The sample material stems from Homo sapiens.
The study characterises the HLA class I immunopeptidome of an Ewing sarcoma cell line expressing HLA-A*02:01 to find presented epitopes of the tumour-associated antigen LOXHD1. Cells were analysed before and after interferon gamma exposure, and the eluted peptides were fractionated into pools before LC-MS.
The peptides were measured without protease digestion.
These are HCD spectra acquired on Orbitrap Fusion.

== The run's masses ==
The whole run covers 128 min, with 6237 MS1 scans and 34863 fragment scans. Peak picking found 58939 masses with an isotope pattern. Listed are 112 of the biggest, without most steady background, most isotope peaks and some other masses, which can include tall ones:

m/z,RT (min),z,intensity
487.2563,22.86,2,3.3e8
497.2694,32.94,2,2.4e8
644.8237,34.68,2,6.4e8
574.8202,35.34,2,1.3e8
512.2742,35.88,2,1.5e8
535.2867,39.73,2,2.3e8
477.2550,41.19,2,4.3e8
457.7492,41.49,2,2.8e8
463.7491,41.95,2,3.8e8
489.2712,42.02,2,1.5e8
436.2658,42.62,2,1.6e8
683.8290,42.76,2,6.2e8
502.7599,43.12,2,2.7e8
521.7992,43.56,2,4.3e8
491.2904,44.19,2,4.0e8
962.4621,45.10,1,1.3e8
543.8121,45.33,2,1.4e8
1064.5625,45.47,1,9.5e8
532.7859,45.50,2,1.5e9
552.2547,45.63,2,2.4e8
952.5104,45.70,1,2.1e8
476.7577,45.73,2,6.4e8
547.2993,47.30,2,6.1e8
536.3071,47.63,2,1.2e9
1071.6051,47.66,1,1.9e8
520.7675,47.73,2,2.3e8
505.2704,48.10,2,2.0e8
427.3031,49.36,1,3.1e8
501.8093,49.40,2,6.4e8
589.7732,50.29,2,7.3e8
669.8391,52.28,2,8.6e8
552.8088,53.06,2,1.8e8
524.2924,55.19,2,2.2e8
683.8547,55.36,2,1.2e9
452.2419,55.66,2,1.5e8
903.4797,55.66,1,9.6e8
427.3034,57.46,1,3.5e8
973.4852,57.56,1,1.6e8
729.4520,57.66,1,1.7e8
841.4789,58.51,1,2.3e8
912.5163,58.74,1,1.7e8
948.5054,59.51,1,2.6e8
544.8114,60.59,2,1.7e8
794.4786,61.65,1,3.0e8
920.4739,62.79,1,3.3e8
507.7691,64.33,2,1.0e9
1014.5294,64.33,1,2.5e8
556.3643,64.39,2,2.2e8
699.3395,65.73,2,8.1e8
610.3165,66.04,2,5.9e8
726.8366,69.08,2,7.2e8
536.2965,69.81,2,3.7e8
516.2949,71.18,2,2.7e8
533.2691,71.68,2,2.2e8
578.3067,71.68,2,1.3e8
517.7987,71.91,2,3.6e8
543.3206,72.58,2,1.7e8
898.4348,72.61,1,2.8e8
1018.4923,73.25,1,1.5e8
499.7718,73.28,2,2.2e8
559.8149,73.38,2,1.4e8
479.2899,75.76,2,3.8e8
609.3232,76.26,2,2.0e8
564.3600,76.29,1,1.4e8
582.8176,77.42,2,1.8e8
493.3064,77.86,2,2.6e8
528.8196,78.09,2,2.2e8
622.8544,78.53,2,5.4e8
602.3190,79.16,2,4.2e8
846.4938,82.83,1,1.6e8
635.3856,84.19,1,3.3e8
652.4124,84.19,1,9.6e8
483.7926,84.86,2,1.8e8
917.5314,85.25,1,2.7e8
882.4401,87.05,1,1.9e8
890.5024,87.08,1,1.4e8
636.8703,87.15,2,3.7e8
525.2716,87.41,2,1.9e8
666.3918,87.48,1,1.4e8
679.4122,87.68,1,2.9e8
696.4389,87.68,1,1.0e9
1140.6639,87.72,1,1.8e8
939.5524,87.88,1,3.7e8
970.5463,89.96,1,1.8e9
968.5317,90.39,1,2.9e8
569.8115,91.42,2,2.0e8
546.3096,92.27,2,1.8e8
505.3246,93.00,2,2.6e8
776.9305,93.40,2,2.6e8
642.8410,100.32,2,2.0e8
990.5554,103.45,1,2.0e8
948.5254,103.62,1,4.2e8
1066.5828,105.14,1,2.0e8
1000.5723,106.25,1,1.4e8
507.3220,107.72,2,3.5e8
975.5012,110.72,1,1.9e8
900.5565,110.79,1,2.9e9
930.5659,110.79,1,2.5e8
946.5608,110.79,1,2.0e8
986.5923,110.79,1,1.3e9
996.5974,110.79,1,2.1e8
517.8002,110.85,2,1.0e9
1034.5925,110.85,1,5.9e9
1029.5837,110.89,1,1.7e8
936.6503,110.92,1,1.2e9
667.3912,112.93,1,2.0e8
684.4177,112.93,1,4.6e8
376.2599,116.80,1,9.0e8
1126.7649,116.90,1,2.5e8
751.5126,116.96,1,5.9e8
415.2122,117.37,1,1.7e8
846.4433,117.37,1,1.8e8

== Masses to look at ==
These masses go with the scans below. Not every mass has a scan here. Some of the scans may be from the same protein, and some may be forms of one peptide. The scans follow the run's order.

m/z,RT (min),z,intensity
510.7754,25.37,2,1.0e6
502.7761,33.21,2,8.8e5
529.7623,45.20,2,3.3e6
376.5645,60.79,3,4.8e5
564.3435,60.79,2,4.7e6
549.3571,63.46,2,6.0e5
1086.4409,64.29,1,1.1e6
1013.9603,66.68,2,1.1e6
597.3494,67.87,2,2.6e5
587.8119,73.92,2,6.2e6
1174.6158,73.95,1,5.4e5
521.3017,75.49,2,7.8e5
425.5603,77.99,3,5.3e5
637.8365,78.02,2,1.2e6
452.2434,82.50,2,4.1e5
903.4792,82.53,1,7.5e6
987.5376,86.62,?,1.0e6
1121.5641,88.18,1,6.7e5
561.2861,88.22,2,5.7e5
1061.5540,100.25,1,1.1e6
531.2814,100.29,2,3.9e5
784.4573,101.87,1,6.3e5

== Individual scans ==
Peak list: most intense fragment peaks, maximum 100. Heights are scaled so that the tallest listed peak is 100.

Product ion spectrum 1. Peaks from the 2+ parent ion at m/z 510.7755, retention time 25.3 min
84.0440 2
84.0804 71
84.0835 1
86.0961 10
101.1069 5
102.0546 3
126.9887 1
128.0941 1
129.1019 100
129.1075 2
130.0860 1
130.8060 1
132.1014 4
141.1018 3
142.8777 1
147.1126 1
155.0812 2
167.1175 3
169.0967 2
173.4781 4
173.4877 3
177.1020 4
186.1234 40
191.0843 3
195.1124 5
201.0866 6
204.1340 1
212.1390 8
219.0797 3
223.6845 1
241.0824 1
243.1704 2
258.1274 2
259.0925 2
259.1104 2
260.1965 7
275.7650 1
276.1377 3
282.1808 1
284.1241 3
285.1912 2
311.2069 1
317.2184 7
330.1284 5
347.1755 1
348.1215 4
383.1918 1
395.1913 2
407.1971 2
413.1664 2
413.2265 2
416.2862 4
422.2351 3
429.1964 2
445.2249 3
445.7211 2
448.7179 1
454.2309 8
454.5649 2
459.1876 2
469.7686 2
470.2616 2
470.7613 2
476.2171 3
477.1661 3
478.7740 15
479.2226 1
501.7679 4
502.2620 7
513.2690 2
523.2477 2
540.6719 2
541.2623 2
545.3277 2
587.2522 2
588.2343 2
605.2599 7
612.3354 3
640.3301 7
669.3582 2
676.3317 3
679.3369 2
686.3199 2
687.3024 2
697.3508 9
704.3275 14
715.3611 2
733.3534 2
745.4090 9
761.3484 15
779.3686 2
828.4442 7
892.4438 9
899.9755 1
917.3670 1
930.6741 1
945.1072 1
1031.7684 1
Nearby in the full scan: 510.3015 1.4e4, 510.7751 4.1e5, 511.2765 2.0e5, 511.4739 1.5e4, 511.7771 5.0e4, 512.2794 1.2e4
Peptide call: KM[Oxidation]AEEVGKL (confident)
Source protein: Centromere protein F (CENPF, P49454)
Identified fragments: 84.0804 is Imm-K-NH3, 761.3484 is b7, 478.7740 is prec-CH4SO^2, 704.3275 is b6, 86.0961 is Imm-L/I, 745.4090 is y7, 697.3508 is b7-CH4SO, 892.4438 is y8, 212.1390 is b2-CH4SO, 260.1965 is y2, 502.2620 is prec-NH3^2, 605.2599 is b5, 640.3301 is b6-CH4SO, 828.4442 is y8-CH4SO, 317.2184 is y3, 330.1284 is internal-AEE, 101.1069 is a1, 132.1014 is y1, 416.2862 is y4, 348.1215 is internal-M[Oxidation]AE, 501.7679 is prec-H2O^2, 476.2171 is b4, 276.1377 is b2, 676.3317 is a6, 445.2249 is b8^2, 102.0546 is Imm-E, 477.1661 is internal-M[Oxidation]AEE, 285.1912 is internal-VGK, 587.2522 is b5-H2O, 243.1704 is y2-NH3, 429.1964 is internal-AEEV, 541.2623 is b5-CH4SO, 459.1876 is b4-NH3, 686.3199 is b6-H2O, 258.1274 is b2-H2O, 259.1104 is b2-NH3, 687.3024 is b6-NH3, 545.3277 is y5, 84.0440 is Imm-E-H2O, 588.2343 is b5-NH3, 733.3534 is a7, 347.1755 is b3

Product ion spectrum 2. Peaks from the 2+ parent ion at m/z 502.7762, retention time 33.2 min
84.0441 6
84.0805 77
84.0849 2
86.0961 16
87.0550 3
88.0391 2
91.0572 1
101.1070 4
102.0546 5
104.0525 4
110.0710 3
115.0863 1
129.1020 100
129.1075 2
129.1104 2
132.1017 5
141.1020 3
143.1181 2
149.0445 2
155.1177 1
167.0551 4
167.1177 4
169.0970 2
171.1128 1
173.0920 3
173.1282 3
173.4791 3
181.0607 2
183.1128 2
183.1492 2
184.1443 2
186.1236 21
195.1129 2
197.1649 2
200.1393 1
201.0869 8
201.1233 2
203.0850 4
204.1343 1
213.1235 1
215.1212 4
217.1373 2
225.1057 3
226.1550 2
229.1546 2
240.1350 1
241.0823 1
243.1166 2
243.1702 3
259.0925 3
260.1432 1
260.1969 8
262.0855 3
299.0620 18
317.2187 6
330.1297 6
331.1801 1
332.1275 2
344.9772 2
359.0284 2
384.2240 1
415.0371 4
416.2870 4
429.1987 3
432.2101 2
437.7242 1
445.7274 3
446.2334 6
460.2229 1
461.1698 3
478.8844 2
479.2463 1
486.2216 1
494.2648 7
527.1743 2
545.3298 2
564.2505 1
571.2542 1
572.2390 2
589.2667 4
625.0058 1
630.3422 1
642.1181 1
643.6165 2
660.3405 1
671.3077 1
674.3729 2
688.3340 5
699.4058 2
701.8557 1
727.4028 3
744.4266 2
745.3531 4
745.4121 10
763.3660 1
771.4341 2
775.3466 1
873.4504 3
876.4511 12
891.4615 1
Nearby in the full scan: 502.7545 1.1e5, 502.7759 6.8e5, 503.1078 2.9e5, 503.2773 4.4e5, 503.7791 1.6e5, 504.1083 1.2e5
Relative to scan 1, the neutral mass is about 16.00 Da lighter. Shared peaks include scan 1's y1, y2, y3, y4, y5 and y7. Moved by the same mass: that scan's b2 to 260.1432, b3 to 331.1801, b4 to 460.2229, b5 to 589.2667, b6 to 688.3340.
Peptide call: KMAEEVGKL (confident)
Source protein: Centromere protein F (CENPF, P49454)
Identified fragments: 84.0805 is Imm-K-NH3, 86.0961 is Imm-L/I, 876.4511 is y8, 745.4121 is y7, 260.1969 is y2, 494.2648 is prec-NH3^2, 84.0441 is Imm-E-H2O, 317.2187 is y3, 330.1297 is internal-AEE, 688.3340 is b6, 102.0546 is Imm-E, 132.1017 is y1, 745.3531 is b7, 416.2870 is y4, 101.1070 is a1, 589.2667 is b5, 104.0525 is Imm-M, 461.1698 is internal-MAEE, 727.4028 is y7-H2O, 429.1987 is internal-AEEV, 873.4504 is b8, 243.1702 is y2-NH3, 572.2390 is b5-NH3, 332.1275 is internal-MAE, 243.1166 is b2-NH3, 545.3298 is y5, 674.3729 is y6, 260.1432 is b2, 671.3077 is b6-NH3, 460.2229 is b4, 571.2542 is b5-H2O, 331.1801 is b3, 660.3405 is a6

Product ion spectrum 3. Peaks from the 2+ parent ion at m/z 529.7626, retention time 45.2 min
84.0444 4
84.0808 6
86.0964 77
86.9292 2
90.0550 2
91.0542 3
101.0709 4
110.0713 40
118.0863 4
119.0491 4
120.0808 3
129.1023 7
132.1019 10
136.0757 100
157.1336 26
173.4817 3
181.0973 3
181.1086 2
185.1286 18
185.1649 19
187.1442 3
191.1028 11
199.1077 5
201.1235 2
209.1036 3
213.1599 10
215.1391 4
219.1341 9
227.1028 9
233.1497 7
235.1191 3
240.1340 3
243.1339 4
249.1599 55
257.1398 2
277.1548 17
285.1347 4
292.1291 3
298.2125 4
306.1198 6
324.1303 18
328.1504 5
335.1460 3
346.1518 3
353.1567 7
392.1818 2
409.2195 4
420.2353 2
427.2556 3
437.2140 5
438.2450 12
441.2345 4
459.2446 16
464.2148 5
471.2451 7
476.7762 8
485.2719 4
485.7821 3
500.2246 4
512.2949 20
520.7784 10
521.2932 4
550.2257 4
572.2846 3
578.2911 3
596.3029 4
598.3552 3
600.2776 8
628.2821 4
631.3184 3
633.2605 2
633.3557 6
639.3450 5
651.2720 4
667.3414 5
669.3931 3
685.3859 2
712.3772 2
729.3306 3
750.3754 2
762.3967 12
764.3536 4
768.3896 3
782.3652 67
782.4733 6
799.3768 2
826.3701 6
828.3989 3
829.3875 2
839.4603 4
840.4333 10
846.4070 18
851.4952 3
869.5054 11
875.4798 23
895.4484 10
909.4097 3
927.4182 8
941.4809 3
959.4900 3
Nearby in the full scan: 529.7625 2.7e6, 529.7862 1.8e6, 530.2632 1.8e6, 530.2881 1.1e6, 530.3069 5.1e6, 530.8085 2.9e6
Peptide call: YIDAHPETI (confident)
Source protein: Inositol-tetrakisphosphate 1-kinase (ITPK1, Q13572)
Identified fragments: 136.0757 is Imm-Y, 86.0964 is Imm-L/I, 782.3652 is y7, 249.1599 is a2, 110.0713 is Imm-H, 324.1303 is internal-DAH, 277.1548 is b2, 459.2446 is y4, 132.1019 is y1, 895.4484 is y8, 227.1028 is internal-PE, 927.4182 is b8, 600.2776 is b5, 233.1497 is y2, 826.3701 is b7, 328.1504 is internal-PET, 464.2148 is b8^2, 199.1077 is internal-PE-CO, 667.3414 is y6, 437.2140 is internal-IDAH, 215.1391 is y2-H2O, 764.3536 is y7-H2O, 84.0444 is Imm-E-H2O, 596.3029 is y5, 441.2345 is y4-H2O, 572.2846 is a5, 235.1191 is internal-HP, 209.1036 is internal-AH, 578.2911 is y5-H2O, 909.4097 is b8-H2O, 181.1086 is internal-AH-CO, 392.1818 is b3
Looks chimeric with: ALLEKNLSTA, 2+, precursor 530.31. Ions: 90.0550 is y1, 185.1286 is b2, 191.1028 is y2, 298.2125 is b3, 427.2556 is b4, 633.3557 is y6, 669.3931 is b6, 762.3967 is y7, 782.4733 is b7, 869.5054 is b8, 875.4798 is y8

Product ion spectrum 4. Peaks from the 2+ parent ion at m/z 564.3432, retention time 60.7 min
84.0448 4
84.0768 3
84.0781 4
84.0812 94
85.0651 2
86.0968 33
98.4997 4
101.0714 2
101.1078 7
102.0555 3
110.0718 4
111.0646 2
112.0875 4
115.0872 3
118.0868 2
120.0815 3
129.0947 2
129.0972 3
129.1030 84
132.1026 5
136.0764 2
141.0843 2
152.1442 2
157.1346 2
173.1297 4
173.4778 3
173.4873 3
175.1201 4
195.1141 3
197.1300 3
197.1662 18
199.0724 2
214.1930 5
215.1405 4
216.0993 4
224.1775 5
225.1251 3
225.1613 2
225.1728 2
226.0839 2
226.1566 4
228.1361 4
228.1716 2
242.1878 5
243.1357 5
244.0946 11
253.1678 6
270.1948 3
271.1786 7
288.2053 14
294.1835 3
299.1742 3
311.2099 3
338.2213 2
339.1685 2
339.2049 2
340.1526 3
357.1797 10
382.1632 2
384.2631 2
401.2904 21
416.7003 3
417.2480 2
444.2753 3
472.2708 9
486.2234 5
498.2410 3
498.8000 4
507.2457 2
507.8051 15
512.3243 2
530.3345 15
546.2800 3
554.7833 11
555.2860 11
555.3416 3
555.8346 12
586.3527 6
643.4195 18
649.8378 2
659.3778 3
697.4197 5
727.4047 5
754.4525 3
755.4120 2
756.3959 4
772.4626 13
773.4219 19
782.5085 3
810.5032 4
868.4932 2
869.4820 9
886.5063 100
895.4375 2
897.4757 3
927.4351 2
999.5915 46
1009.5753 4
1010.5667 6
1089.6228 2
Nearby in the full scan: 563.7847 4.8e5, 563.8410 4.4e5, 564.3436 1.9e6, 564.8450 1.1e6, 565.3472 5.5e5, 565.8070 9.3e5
Peptide call: KINELELRL (confident)
Source protein: Centromere protein F (CENPF, P49454)
Identified fragments: 886.5063 is y7, 84.0812 is Imm-K-NH3, 999.5915 is y8, 86.0968 is Imm-L/I, 401.2904 is y3, 643.4195 is y5, 530.3345 is y4, 288.2053 is y2, 772.4626 is y6, 555.8346 is prec-NH3^2, 244.0946 is internal-NE, 357.1797 is internal-INE, 869.4820 is y7-NH3, 101.1078 is a1, 271.1786 is y2-NH3, 243.1357 is internal-EL, 224.1775 is b2-H2O, 727.4047 is b6, 132.1026 is y1, 242.1878 is b2, 486.2234 is internal-NELE, 214.1930 is a2, 215.1405 is internal-EL-CO, 498.8000 is b8^2, 84.0448 is Imm-E-H2O, 228.1361 is internal-IN, 216.0993 is internal-NE-CO, 112.0875 is Imm-R-NH3, 102.0555 is Imm-E, 225.1251 is internal-EL-H2O, 754.4525 is y6-H2O, 270.1948 is y2-H2O, 555.3416 is prec-H2O^2, 225.1613 is b2-NH3, 868.4932 is y7-H2O, 339.2049 is b3-NH3, 226.0839 is internal-NE-H2O, 512.3243 is y4-H2O, 338.2213 is b3-H2O, 339.1685 is internal-INE-H2O, 384.2631 is y3-NH3

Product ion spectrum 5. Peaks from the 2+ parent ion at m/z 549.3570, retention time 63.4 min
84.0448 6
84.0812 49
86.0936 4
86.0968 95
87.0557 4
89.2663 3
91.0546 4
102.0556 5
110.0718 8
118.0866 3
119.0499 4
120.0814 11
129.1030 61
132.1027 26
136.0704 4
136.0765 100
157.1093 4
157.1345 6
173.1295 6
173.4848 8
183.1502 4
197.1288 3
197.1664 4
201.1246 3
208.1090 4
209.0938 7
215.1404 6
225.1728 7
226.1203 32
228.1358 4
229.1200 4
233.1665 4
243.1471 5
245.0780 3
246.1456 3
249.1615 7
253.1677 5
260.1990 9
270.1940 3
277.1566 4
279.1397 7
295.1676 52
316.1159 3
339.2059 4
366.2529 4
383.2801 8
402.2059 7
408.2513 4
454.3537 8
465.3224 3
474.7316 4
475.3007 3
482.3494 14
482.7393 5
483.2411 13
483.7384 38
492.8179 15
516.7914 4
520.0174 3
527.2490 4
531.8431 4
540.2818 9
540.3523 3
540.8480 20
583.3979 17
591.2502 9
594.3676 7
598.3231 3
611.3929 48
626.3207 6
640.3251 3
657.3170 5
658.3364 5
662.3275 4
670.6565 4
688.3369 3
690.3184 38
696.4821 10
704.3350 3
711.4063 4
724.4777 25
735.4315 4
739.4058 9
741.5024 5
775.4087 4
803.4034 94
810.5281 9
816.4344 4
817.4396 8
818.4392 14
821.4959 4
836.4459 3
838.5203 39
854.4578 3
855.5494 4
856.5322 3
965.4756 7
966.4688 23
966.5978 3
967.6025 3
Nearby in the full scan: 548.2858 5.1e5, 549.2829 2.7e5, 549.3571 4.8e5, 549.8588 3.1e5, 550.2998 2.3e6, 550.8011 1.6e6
Peptide call: RLLVELNKI (confident)
Source protein: Phosphatidylinositol 3,4,5-trisphosphate-dependent Rac exchanger 1 protein (PREX1, Q8TCU6)
Identified fragments: 86.0968 is Imm-L/I, 84.0812 is Imm-K-NH3, 611.3929 is b5, 838.5203 is b7, 132.1027 is y1, 724.4777 is b6, 540.8480 is prec-NH3^2, 583.3979 is a5, 482.3494 is b4, 696.4821 is a6, 260.1990 is y2, 810.5281 is a7, 454.3537 is a4, 383.2801 is b3, 594.3676 is b5-NH3, 84.0448 is Imm-E-H2O, 253.1677 is b2-NH3, 102.0556 is Imm-E, 821.4959 is b7-NH3, 366.2529 is b3-NH3, 87.0557 is Imm-N, 233.1665 is b4-NH3^2, 475.3007 is b8-NH3^2, 540.3523 is prec-H2O^2, 270.1940 is b2, 465.3224 is b4-NH3

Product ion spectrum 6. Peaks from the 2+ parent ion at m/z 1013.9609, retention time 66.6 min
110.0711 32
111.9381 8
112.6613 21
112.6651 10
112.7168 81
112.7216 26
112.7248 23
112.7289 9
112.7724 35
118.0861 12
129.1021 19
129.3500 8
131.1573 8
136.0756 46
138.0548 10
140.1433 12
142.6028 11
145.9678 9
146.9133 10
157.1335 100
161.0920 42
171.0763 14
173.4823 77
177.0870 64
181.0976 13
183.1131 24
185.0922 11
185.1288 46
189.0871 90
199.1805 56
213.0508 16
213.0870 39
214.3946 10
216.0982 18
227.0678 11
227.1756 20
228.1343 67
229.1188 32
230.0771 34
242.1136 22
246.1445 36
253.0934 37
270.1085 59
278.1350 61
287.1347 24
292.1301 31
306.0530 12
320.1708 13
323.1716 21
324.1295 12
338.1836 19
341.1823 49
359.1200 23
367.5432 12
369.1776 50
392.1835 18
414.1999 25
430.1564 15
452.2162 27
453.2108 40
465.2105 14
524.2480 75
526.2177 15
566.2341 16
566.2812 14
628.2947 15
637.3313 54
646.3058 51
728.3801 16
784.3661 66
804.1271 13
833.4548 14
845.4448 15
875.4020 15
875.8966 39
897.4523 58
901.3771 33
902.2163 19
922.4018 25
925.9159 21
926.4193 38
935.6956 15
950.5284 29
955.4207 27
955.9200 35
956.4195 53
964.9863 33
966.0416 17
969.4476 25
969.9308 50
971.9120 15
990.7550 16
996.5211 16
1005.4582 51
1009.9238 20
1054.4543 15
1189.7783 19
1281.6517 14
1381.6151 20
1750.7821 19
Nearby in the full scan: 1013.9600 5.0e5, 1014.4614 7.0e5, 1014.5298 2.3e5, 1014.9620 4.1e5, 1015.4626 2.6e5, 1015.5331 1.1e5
Peptide call: unidentified

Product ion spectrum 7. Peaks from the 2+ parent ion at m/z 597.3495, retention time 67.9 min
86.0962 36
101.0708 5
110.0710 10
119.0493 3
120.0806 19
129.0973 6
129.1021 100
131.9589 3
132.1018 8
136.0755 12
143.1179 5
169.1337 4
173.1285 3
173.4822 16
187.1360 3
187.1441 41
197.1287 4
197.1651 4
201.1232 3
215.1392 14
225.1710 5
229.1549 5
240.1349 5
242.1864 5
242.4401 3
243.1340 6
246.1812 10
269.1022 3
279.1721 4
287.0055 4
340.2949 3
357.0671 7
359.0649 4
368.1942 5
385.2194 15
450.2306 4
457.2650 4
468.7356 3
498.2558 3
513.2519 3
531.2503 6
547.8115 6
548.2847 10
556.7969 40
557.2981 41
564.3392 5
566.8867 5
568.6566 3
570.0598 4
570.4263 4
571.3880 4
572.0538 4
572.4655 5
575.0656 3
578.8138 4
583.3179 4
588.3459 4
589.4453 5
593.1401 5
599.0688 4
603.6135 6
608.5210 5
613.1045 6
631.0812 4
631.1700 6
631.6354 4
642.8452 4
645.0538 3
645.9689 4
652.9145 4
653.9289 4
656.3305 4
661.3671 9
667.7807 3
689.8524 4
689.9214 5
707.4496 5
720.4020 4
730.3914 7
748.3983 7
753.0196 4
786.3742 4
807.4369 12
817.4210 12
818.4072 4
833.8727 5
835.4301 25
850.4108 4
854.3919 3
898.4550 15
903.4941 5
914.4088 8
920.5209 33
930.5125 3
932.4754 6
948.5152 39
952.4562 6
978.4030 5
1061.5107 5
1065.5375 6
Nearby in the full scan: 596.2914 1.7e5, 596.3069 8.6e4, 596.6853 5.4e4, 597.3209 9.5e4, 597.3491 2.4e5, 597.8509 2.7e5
Peptide call: RLDYLSSLKV (confident)
Source protein: Amino acid transporter heavy chain SLC3A2 (SLC3A2, P08195)
Identified fragments: 948.5152 is b8, 86.0962 is Imm-L/I, 920.5209 is a8, 835.4301 is b7, 385.2194 is b3, 136.0755 is Imm-Y, 817.4210 is b7-H2O, 807.4369 is a7, 246.1812 is y2, 548.2847 is b4, 661.3671 is b5, 730.3914 is b6-H2O, 748.3983 is b6, 368.1942 is b3-NH3, 229.1549 is y2-NH3, 588.3459 is prec-H2O^2, 720.4020 is a6, 818.4072 is b7-NH3, 930.5125 is b8-H2O

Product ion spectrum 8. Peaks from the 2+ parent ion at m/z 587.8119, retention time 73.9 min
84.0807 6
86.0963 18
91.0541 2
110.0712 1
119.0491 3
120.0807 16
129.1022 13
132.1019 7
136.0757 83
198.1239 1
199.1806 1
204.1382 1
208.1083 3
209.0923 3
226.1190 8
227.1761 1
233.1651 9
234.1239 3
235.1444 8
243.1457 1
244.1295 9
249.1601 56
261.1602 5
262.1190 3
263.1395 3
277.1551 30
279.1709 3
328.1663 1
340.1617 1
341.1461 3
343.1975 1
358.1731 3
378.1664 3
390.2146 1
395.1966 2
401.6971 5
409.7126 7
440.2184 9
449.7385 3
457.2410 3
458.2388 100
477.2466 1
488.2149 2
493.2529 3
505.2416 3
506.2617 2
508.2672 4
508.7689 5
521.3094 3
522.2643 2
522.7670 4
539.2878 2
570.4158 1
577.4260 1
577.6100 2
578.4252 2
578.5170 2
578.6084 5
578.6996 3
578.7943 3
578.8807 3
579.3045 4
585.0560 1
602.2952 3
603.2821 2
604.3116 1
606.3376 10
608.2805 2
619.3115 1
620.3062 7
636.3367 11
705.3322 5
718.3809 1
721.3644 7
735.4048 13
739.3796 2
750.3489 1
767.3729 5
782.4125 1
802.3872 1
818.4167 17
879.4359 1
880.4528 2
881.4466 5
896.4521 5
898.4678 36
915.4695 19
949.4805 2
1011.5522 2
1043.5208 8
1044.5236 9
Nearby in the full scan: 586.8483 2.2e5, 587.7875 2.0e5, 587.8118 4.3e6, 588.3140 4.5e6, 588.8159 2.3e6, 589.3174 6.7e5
Peptide call: YLYVDKNFI (confident)
Source protein: Myosin-9 (MYH9, P35579)
Identified fragments: 136.0757 is Imm-Y, 249.1601 is a2, 898.4678 is y7, 277.1551 is b2, 86.0963 is Imm-L/I, 120.0807 is Imm-F, 735.4048 is y6, 636.3367 is y5, 244.1295 is internal-DK, 1044.5236 is b8 isotope, 440.2184 is b3, 1043.5208 is b8, 235.1444 is internal-YV-CO, 132.1019 is y1, 84.0807 is Imm-K-NH3, 261.1602 is y4^2, 881.4466 is y7-NH3, 896.4521 is b7, 579.3045 is prec-NH3^2, 234.1239 is internal-NF-CO, 449.7385 is y7^2, 263.1395 is internal-YV, 521.3094 is y4, 279.1709 is y2, 358.1731 is internal-DKN, 262.1190 is internal-NF, 378.1664 is internal-YVD, 505.2416 is internal-DKNF, 457.2410 is internal-VDKN, 506.2617 is internal-YVDK, 539.2878 is b4, 522.2643 is b8^2, 880.4528 is y7-H2O, 1011.5522 is y8, 243.1457 is internal-KN, 619.3115 is y5-NH3, 343.1975 is internal-VDK, 718.3809 is y6-NH3, 782.4125 is b6, 390.2146 is internal-KNF

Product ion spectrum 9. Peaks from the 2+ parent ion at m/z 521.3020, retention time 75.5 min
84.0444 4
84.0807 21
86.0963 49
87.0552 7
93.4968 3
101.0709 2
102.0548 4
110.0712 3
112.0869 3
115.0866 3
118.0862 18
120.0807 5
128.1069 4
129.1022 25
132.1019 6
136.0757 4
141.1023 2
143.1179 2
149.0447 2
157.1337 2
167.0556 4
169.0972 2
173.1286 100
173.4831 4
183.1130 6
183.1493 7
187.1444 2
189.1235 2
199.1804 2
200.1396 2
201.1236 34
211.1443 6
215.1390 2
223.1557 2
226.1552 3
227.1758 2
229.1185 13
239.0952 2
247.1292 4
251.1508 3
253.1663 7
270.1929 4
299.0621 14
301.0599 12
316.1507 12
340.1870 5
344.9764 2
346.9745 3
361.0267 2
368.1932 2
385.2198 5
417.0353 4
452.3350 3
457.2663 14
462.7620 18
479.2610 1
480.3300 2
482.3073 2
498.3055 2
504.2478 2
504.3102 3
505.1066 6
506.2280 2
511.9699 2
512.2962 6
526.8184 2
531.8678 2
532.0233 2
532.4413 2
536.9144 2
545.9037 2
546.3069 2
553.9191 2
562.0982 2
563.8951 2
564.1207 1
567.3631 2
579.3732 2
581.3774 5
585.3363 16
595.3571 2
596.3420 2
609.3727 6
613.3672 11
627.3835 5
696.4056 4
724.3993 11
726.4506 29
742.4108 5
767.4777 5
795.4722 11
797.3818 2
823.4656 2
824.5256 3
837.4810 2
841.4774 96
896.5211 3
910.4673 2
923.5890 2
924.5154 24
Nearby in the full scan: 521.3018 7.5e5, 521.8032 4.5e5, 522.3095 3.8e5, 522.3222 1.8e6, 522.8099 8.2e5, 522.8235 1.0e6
Peptide call: SLDLRPLEV (confident)
Source protein: Acetylcholinesterase (ACHE, P22303)
Identified fragments: 173.1286 is a2, 841.4774 is y7, 86.0963 is Imm-L/I, 201.1236 is b2, 726.4506 is y6, 924.5154 is b8, 118.0862 is y1, 462.7620 is b8^2, 585.3363 is b5, 457.2663 is y4, 229.1185 is y2-H2O, 316.1507 is b3, 795.4722 is b7, 613.3672 is y5, 183.1493 is internal-PL-CO, 211.1443 is internal-PL, 183.1130 is b2-H2O, 512.2962 is prec-H2O^2, 340.1870 is internal-PLE, 385.2198 is internal-DLR, 767.4777 is a7, 102.0548 is Imm-E, 84.0444 is Imm-E-H2O, 247.1292 is y2, 270.1929 is internal-LR, 112.0869 is Imm-R-NH3, 896.5211 is a8, 823.4656 is y7-H2O, 596.3420 is y5-NH3, 480.3300 is internal-LRPL, 595.3571 is y5-H2O, 498.3055 is internal-LDLR

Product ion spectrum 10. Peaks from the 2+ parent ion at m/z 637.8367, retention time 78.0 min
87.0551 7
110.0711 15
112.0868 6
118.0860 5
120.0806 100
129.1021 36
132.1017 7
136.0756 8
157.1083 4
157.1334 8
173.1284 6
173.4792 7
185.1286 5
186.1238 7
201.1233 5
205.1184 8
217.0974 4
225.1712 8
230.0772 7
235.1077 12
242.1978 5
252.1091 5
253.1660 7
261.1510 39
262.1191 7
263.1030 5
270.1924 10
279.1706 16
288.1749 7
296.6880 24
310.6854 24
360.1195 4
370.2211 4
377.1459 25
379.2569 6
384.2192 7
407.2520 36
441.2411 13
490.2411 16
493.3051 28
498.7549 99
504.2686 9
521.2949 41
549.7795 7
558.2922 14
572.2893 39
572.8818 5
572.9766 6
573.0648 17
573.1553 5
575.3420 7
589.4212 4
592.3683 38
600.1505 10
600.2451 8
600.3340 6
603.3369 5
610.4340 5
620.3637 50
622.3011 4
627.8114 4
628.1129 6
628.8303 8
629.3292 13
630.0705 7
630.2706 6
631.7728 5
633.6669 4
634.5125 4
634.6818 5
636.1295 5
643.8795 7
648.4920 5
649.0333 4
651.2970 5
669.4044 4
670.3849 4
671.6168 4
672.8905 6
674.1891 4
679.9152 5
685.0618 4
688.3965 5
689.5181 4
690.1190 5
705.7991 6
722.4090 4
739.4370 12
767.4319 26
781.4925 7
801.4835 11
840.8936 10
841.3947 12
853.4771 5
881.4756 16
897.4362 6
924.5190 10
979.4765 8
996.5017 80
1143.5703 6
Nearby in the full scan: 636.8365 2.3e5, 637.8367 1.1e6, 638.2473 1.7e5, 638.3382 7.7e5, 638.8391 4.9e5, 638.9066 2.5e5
Peptide call: RLHNVFNDFL (confident)
Source protein: WASH complex subunit 2A (WASHC2A, Q641Q2) (or a close relative)
Identified fragments: 120.0806 is Imm-F, 498.7549 is b8^2, 996.5017 is b8, 620.3637 is b5, 521.2949 is b4, 572.2893 is b9^2, 592.3683 is a5, 407.2520 is b3, 767.4319 is b6, 377.1459 is internal-FND, 310.6854 is b5^2, 490.2411 is b8-NH3^2, 279.1706 is y2, 881.4756 is b7, 110.0711 is Imm-H, 441.2411 is b7^2, 629.3292 is prec-NH3^2, 235.1077 is internal-DF-CO, 739.4370 is a6, 270.1924 is b2, 504.2686 is b4-NH3, 628.8303 is prec-H2O^2, 979.4765 is b8-NH3, 262.1191 is internal-FN, 87.0551 is Imm-N, 230.0772 is internal-ND, 132.1017 is y1, 384.2192 is b6^2, 253.1660 is b2-NH3, 1143.5703 is b9, 112.0868 is Imm-R-NH3, 379.2569 is a3, 853.4771 is a7, 263.1030 is internal-DF, 603.3369 is b5-NH3, 252.1091 is internal-HN, 242.1978 is a2

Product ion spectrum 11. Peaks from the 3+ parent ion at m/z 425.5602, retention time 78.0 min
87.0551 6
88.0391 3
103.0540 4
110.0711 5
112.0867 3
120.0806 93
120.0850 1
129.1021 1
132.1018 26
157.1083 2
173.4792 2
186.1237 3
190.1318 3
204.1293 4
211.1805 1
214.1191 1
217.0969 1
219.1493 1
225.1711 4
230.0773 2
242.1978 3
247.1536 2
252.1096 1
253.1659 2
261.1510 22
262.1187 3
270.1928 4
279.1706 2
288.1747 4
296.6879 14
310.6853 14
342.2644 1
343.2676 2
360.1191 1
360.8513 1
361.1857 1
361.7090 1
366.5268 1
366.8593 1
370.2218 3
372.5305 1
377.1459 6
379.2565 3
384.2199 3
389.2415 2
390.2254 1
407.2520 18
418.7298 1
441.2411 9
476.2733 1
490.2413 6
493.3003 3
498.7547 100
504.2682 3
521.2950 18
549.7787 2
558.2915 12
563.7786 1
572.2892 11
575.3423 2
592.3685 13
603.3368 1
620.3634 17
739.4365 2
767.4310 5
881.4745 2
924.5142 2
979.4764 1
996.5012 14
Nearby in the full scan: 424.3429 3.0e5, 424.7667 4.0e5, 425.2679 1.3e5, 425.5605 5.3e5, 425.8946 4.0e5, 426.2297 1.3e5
Same neutral mass as scan 10, at another charge and at about the same time. Shared peaks include scan 10's b6^2, b7, b7^2, b8, b8^2, b9^2, y1 and y2.
Peptide call: RLHNVFNDFL (confident)
Source protein: WASH complex subunit 2A (WASHC2A, Q641Q2) (or a close relative)
Identified fragments: 498.7547 is b8^2, 120.0806 is Imm-F, 132.1018 is y1, 261.1510 is b4^2, 407.2520 is b3, 521.2950 is b4, 620.3634 is b5, 996.5012 is b8, 310.6853 is b5^2, 592.3685 is a5, 572.2892 is b9^2, 441.2411 is b7^2, 377.1459 is internal-FND, 490.2413 is b8-NH3^2, 87.0551 is Imm-N, 767.4310 is b6, 110.0711 is Imm-H, 204.1293 is b3^2, 270.1928 is b2, 384.2199 is b6^2, 493.3003 is a4, 379.2565 is a3, 186.1237 is internal-NV-CO, 504.2682 is b4-NH3, 112.0867 is Imm-R-NH3, 88.0391 is Imm-D, 262.1187 is internal-FN, 242.1978 is a2, 279.1706 is y2, 253.1659 is b2-NH3, 739.4365 is a6, 389.2415 is b3-H2O, 230.0773 is internal-ND, 881.4745 is b7, 390.2254 is b3-NH3, 252.1096 is internal-HN, 361.1857 is internal-NVF, 603.3368 is b5-NH3, 979.4764 is b8-NH3, 214.1191 is internal-NV, 563.7786 is b9-NH3^2

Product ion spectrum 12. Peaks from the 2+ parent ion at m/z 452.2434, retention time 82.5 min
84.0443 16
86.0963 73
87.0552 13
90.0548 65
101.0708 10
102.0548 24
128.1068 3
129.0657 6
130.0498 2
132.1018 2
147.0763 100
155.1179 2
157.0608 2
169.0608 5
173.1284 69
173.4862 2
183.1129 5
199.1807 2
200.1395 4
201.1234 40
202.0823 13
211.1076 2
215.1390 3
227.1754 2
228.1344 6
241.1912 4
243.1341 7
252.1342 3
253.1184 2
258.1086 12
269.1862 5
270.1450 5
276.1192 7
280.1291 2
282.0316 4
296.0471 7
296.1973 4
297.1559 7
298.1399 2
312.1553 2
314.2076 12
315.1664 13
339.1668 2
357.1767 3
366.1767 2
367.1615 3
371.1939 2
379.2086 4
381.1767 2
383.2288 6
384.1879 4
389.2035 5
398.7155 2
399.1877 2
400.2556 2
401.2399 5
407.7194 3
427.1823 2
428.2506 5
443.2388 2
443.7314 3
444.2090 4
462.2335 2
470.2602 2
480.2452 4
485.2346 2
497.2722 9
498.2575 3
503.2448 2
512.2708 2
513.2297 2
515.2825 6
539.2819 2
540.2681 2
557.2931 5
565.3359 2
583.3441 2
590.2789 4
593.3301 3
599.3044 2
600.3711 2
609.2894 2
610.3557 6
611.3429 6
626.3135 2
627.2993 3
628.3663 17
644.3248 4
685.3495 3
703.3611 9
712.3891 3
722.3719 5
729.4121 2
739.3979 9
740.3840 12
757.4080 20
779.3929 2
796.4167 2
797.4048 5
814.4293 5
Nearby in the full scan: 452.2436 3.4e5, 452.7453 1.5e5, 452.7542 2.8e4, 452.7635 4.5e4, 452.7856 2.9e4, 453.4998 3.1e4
Peptide call: SLLSNLEGA (confident)
Source protein: Centromere protein F (CENPF, P49454)
Identified fragments: 147.0763 is y2, 86.0963 is Imm-L/I, 173.1284 is a2, 90.0548 is y1, 201.1234 is b2, 102.0548 is Imm-E, 757.4080 is b7, 628.3663 is b6, 84.0443 is Imm-E-H2O, 202.0823 is internal-SN, 315.1664 is internal-LSN, 87.0552 is Imm-N, 740.3840 is b7-NH3, 314.2076 is b3, 258.1086 is y3-H2O, 703.3611 is y7, 497.2722 is b5-H2O, 739.3979 is b7-H2O, 276.1192 is y3, 243.1341 is internal-LE, 297.1559 is internal-LSN-H2O, 129.0657 is y2-H2O, 383.2288 is b4-H2O, 611.3429 is b6-NH3, 515.2825 is b5, 610.3557 is b6-H2O, 228.1344 is internal-NL, 814.4293 is b8, 183.1129 is b2-H2O, 401.2399 is b4, 428.2506 is internal-LLSN, 389.2035 is y4, 797.4048 is b8-NH3, 296.1973 is b3-H2O, 590.2789 is y6, 444.2090 is internal-SNLE, 200.1395 is internal-NL-CO, 357.1767 is internal-NLE, 685.3495 is y7-H2O, 215.1390 is internal-LE-CO, 498.2575 is b5-NH3, 443.7314 is prec-NH3^2, 796.4167 is b8-H2O, 443.2388 is prec-H2O^2, 729.4121 is a7, 199.1807 is internal-LL-CO, 371.1939 is y4-H2O, 503.2448 is y5, 227.1754 is internal-LL, 485.2346 is y5-H2O, 339.1668 is internal-NLE-H2O, 600.3711 is a6

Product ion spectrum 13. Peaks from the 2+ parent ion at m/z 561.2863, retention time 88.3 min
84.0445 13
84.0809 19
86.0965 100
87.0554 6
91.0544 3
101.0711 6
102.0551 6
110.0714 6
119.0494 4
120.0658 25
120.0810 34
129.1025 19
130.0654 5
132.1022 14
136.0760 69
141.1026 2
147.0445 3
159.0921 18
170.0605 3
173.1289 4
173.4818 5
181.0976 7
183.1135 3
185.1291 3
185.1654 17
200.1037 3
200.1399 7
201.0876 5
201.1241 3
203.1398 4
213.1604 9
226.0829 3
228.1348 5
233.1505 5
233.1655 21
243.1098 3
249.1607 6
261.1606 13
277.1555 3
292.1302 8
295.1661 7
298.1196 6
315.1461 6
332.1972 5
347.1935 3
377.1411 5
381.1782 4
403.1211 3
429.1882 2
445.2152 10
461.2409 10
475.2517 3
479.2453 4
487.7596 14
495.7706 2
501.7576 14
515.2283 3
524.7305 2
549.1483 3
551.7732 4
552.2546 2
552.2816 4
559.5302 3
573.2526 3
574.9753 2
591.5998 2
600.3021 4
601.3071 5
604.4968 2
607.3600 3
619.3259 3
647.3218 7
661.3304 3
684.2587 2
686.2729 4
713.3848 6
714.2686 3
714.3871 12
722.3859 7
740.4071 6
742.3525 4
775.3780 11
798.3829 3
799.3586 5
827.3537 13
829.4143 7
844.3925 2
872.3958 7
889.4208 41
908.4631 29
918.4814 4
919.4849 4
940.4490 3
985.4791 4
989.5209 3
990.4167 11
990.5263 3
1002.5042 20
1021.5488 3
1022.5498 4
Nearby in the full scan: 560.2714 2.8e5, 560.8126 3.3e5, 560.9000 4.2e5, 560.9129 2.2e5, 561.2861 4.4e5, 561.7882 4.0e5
Peptide call: FLAEWQNIT (confident)
Source protein: Amino acid transporter heavy chain SLC3A2 (SLC3A2, P08195)
Identified fragments: 86.0965 is Imm-L/I, 889.4208 is b7, 120.0810 is Imm-F, 120.0658 is y1, 233.1655 is a2, 1002.5042 is b8, 159.0921 is Imm-W, 261.1606 is b2, 84.0445 is Imm-E-H2O, 775.3780 is b6, 461.2409 is b4, 647.3218 is b5, 872.3958 is b7-NH3, 102.0551 is y1-H2O, 87.0554 is Imm-N, 101.0711 is Imm-Q, 233.1505 is y2, 332.1972 is b3, 985.4791 is b8-NH3, 552.2816 is prec-H2O^2, 475.2517 is y4, 619.3259 is a5, 661.3304 is y5, 347.1935 is y3, 515.2283 is internal-AEWQ, 844.3925 is y7-NH3, 429.1882 is internal-WQN

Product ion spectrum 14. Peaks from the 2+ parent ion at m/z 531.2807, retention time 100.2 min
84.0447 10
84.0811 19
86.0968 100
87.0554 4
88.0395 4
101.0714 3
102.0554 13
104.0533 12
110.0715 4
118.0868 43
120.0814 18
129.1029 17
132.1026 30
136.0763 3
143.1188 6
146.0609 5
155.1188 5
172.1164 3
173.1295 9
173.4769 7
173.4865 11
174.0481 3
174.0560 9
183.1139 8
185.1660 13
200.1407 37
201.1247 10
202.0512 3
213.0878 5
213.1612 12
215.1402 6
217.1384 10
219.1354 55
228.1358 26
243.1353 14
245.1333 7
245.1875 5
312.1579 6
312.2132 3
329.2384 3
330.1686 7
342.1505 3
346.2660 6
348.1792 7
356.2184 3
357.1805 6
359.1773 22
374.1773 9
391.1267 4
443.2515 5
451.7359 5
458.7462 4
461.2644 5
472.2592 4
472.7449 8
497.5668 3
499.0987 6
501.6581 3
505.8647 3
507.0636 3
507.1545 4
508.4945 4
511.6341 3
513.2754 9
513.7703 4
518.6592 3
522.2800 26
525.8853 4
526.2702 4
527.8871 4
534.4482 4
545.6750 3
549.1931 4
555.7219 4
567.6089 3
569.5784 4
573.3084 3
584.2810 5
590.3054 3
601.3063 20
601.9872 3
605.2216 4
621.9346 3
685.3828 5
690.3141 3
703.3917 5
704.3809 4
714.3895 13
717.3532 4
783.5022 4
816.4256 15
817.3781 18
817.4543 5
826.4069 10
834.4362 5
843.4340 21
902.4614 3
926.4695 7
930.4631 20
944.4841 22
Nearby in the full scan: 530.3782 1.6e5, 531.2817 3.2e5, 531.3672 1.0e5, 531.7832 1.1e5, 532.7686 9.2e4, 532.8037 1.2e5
Peptide call: NLMLELETV (confident)
Source protein: Centromere protein F (CENPF, P49454)
Identified fragments: 86.0968 is Imm-L/I, 219.1354 is y2, 118.0868 is y1, 200.1407 is a2, 522.2800 is prec-H2O^2, 228.1358 is b2, 944.4841 is b8, 359.1773 is b3, 843.4340 is b7, 601.3063 is b5, 816.4256 is y7-H2O, 243.1353 is internal-LE, 102.0554 is Imm-E, 714.3895 is b6, 104.0533 is Imm-M, 84.0447 is Imm-E-H2O, 826.4069 is b7-NH3, 217.1384 is internal-LM-CO, 201.1247 is y2-H2O, 374.1773 is internal-MLE, 348.1792 is y3, 330.1686 is y3-H2O, 926.4695 is b8-H2O, 245.1333 is internal-LM, 215.1402 is internal-LE-CO, 461.2644 is y4, 834.4362 is y7, 584.2810 is b5-NH3, 685.3828 is y6-H2O, 703.3917 is y6, 443.2515 is y4-H2O, 472.2592 is b4, 87.0554 is a1, 342.1505 is b3-NH3, 590.3054 is y5, 356.2184 is internal-LEL, 573.3084 is a5

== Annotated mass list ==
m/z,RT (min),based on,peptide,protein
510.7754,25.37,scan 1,KM[Oxidation]AEEVGKL,CENPF
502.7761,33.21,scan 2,KMAEEVGKL,CENPF
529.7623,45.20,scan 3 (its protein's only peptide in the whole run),YIDAHPETI,ITPK1 (rests on one peptide)
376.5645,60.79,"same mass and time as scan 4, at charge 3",KINELELRL,CENPF
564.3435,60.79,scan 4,KINELELRL,CENPF
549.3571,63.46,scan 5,RLLVELNKI,PREX1
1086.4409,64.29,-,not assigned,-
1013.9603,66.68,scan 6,not assigned,-
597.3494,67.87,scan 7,RLDYLSSLKV,SLC3A2
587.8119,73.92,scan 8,YLYVDKNFI,MYH9
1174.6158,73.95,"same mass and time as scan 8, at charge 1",YLYVDKNFI,MYH9
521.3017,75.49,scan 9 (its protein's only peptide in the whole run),SLDLRPLEV,ACHE (rests on one peptide)
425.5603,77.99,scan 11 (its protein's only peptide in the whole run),RLHNVFNDFL,WASHC2A (or a close relative) (rests on one peptide)
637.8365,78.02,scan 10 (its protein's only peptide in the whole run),RLHNVFNDFL,WASHC2A (or a close relative) (rests on one peptide)
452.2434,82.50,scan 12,SLLSNLEGA,CENPF
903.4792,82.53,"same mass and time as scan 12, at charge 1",SLLSNLEGA,CENPF
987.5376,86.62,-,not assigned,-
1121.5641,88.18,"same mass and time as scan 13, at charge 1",FLAEWQNIT,SLC3A2
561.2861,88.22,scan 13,FLAEWQNIT,SLC3A2
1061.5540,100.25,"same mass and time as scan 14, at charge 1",NLMLELETV,CENPF
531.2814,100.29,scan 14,NLMLELETV,CENPF
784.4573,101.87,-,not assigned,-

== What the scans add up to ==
- Scans 1, 2, 4, 12 and 14: 4 peptides of Centromere protein F (CENPF, P49454). These scans cover residues 293-301, 1098-1106, 1334-1342 and 1507-1515 of its 3114 residues.
- Scans 7 and 13: 2 peptides of Amino acid transporter heavy chain SLC3A2 (SLC3A2, P08195). These scans cover residues 247-256 and 359-367 of its 630 residues.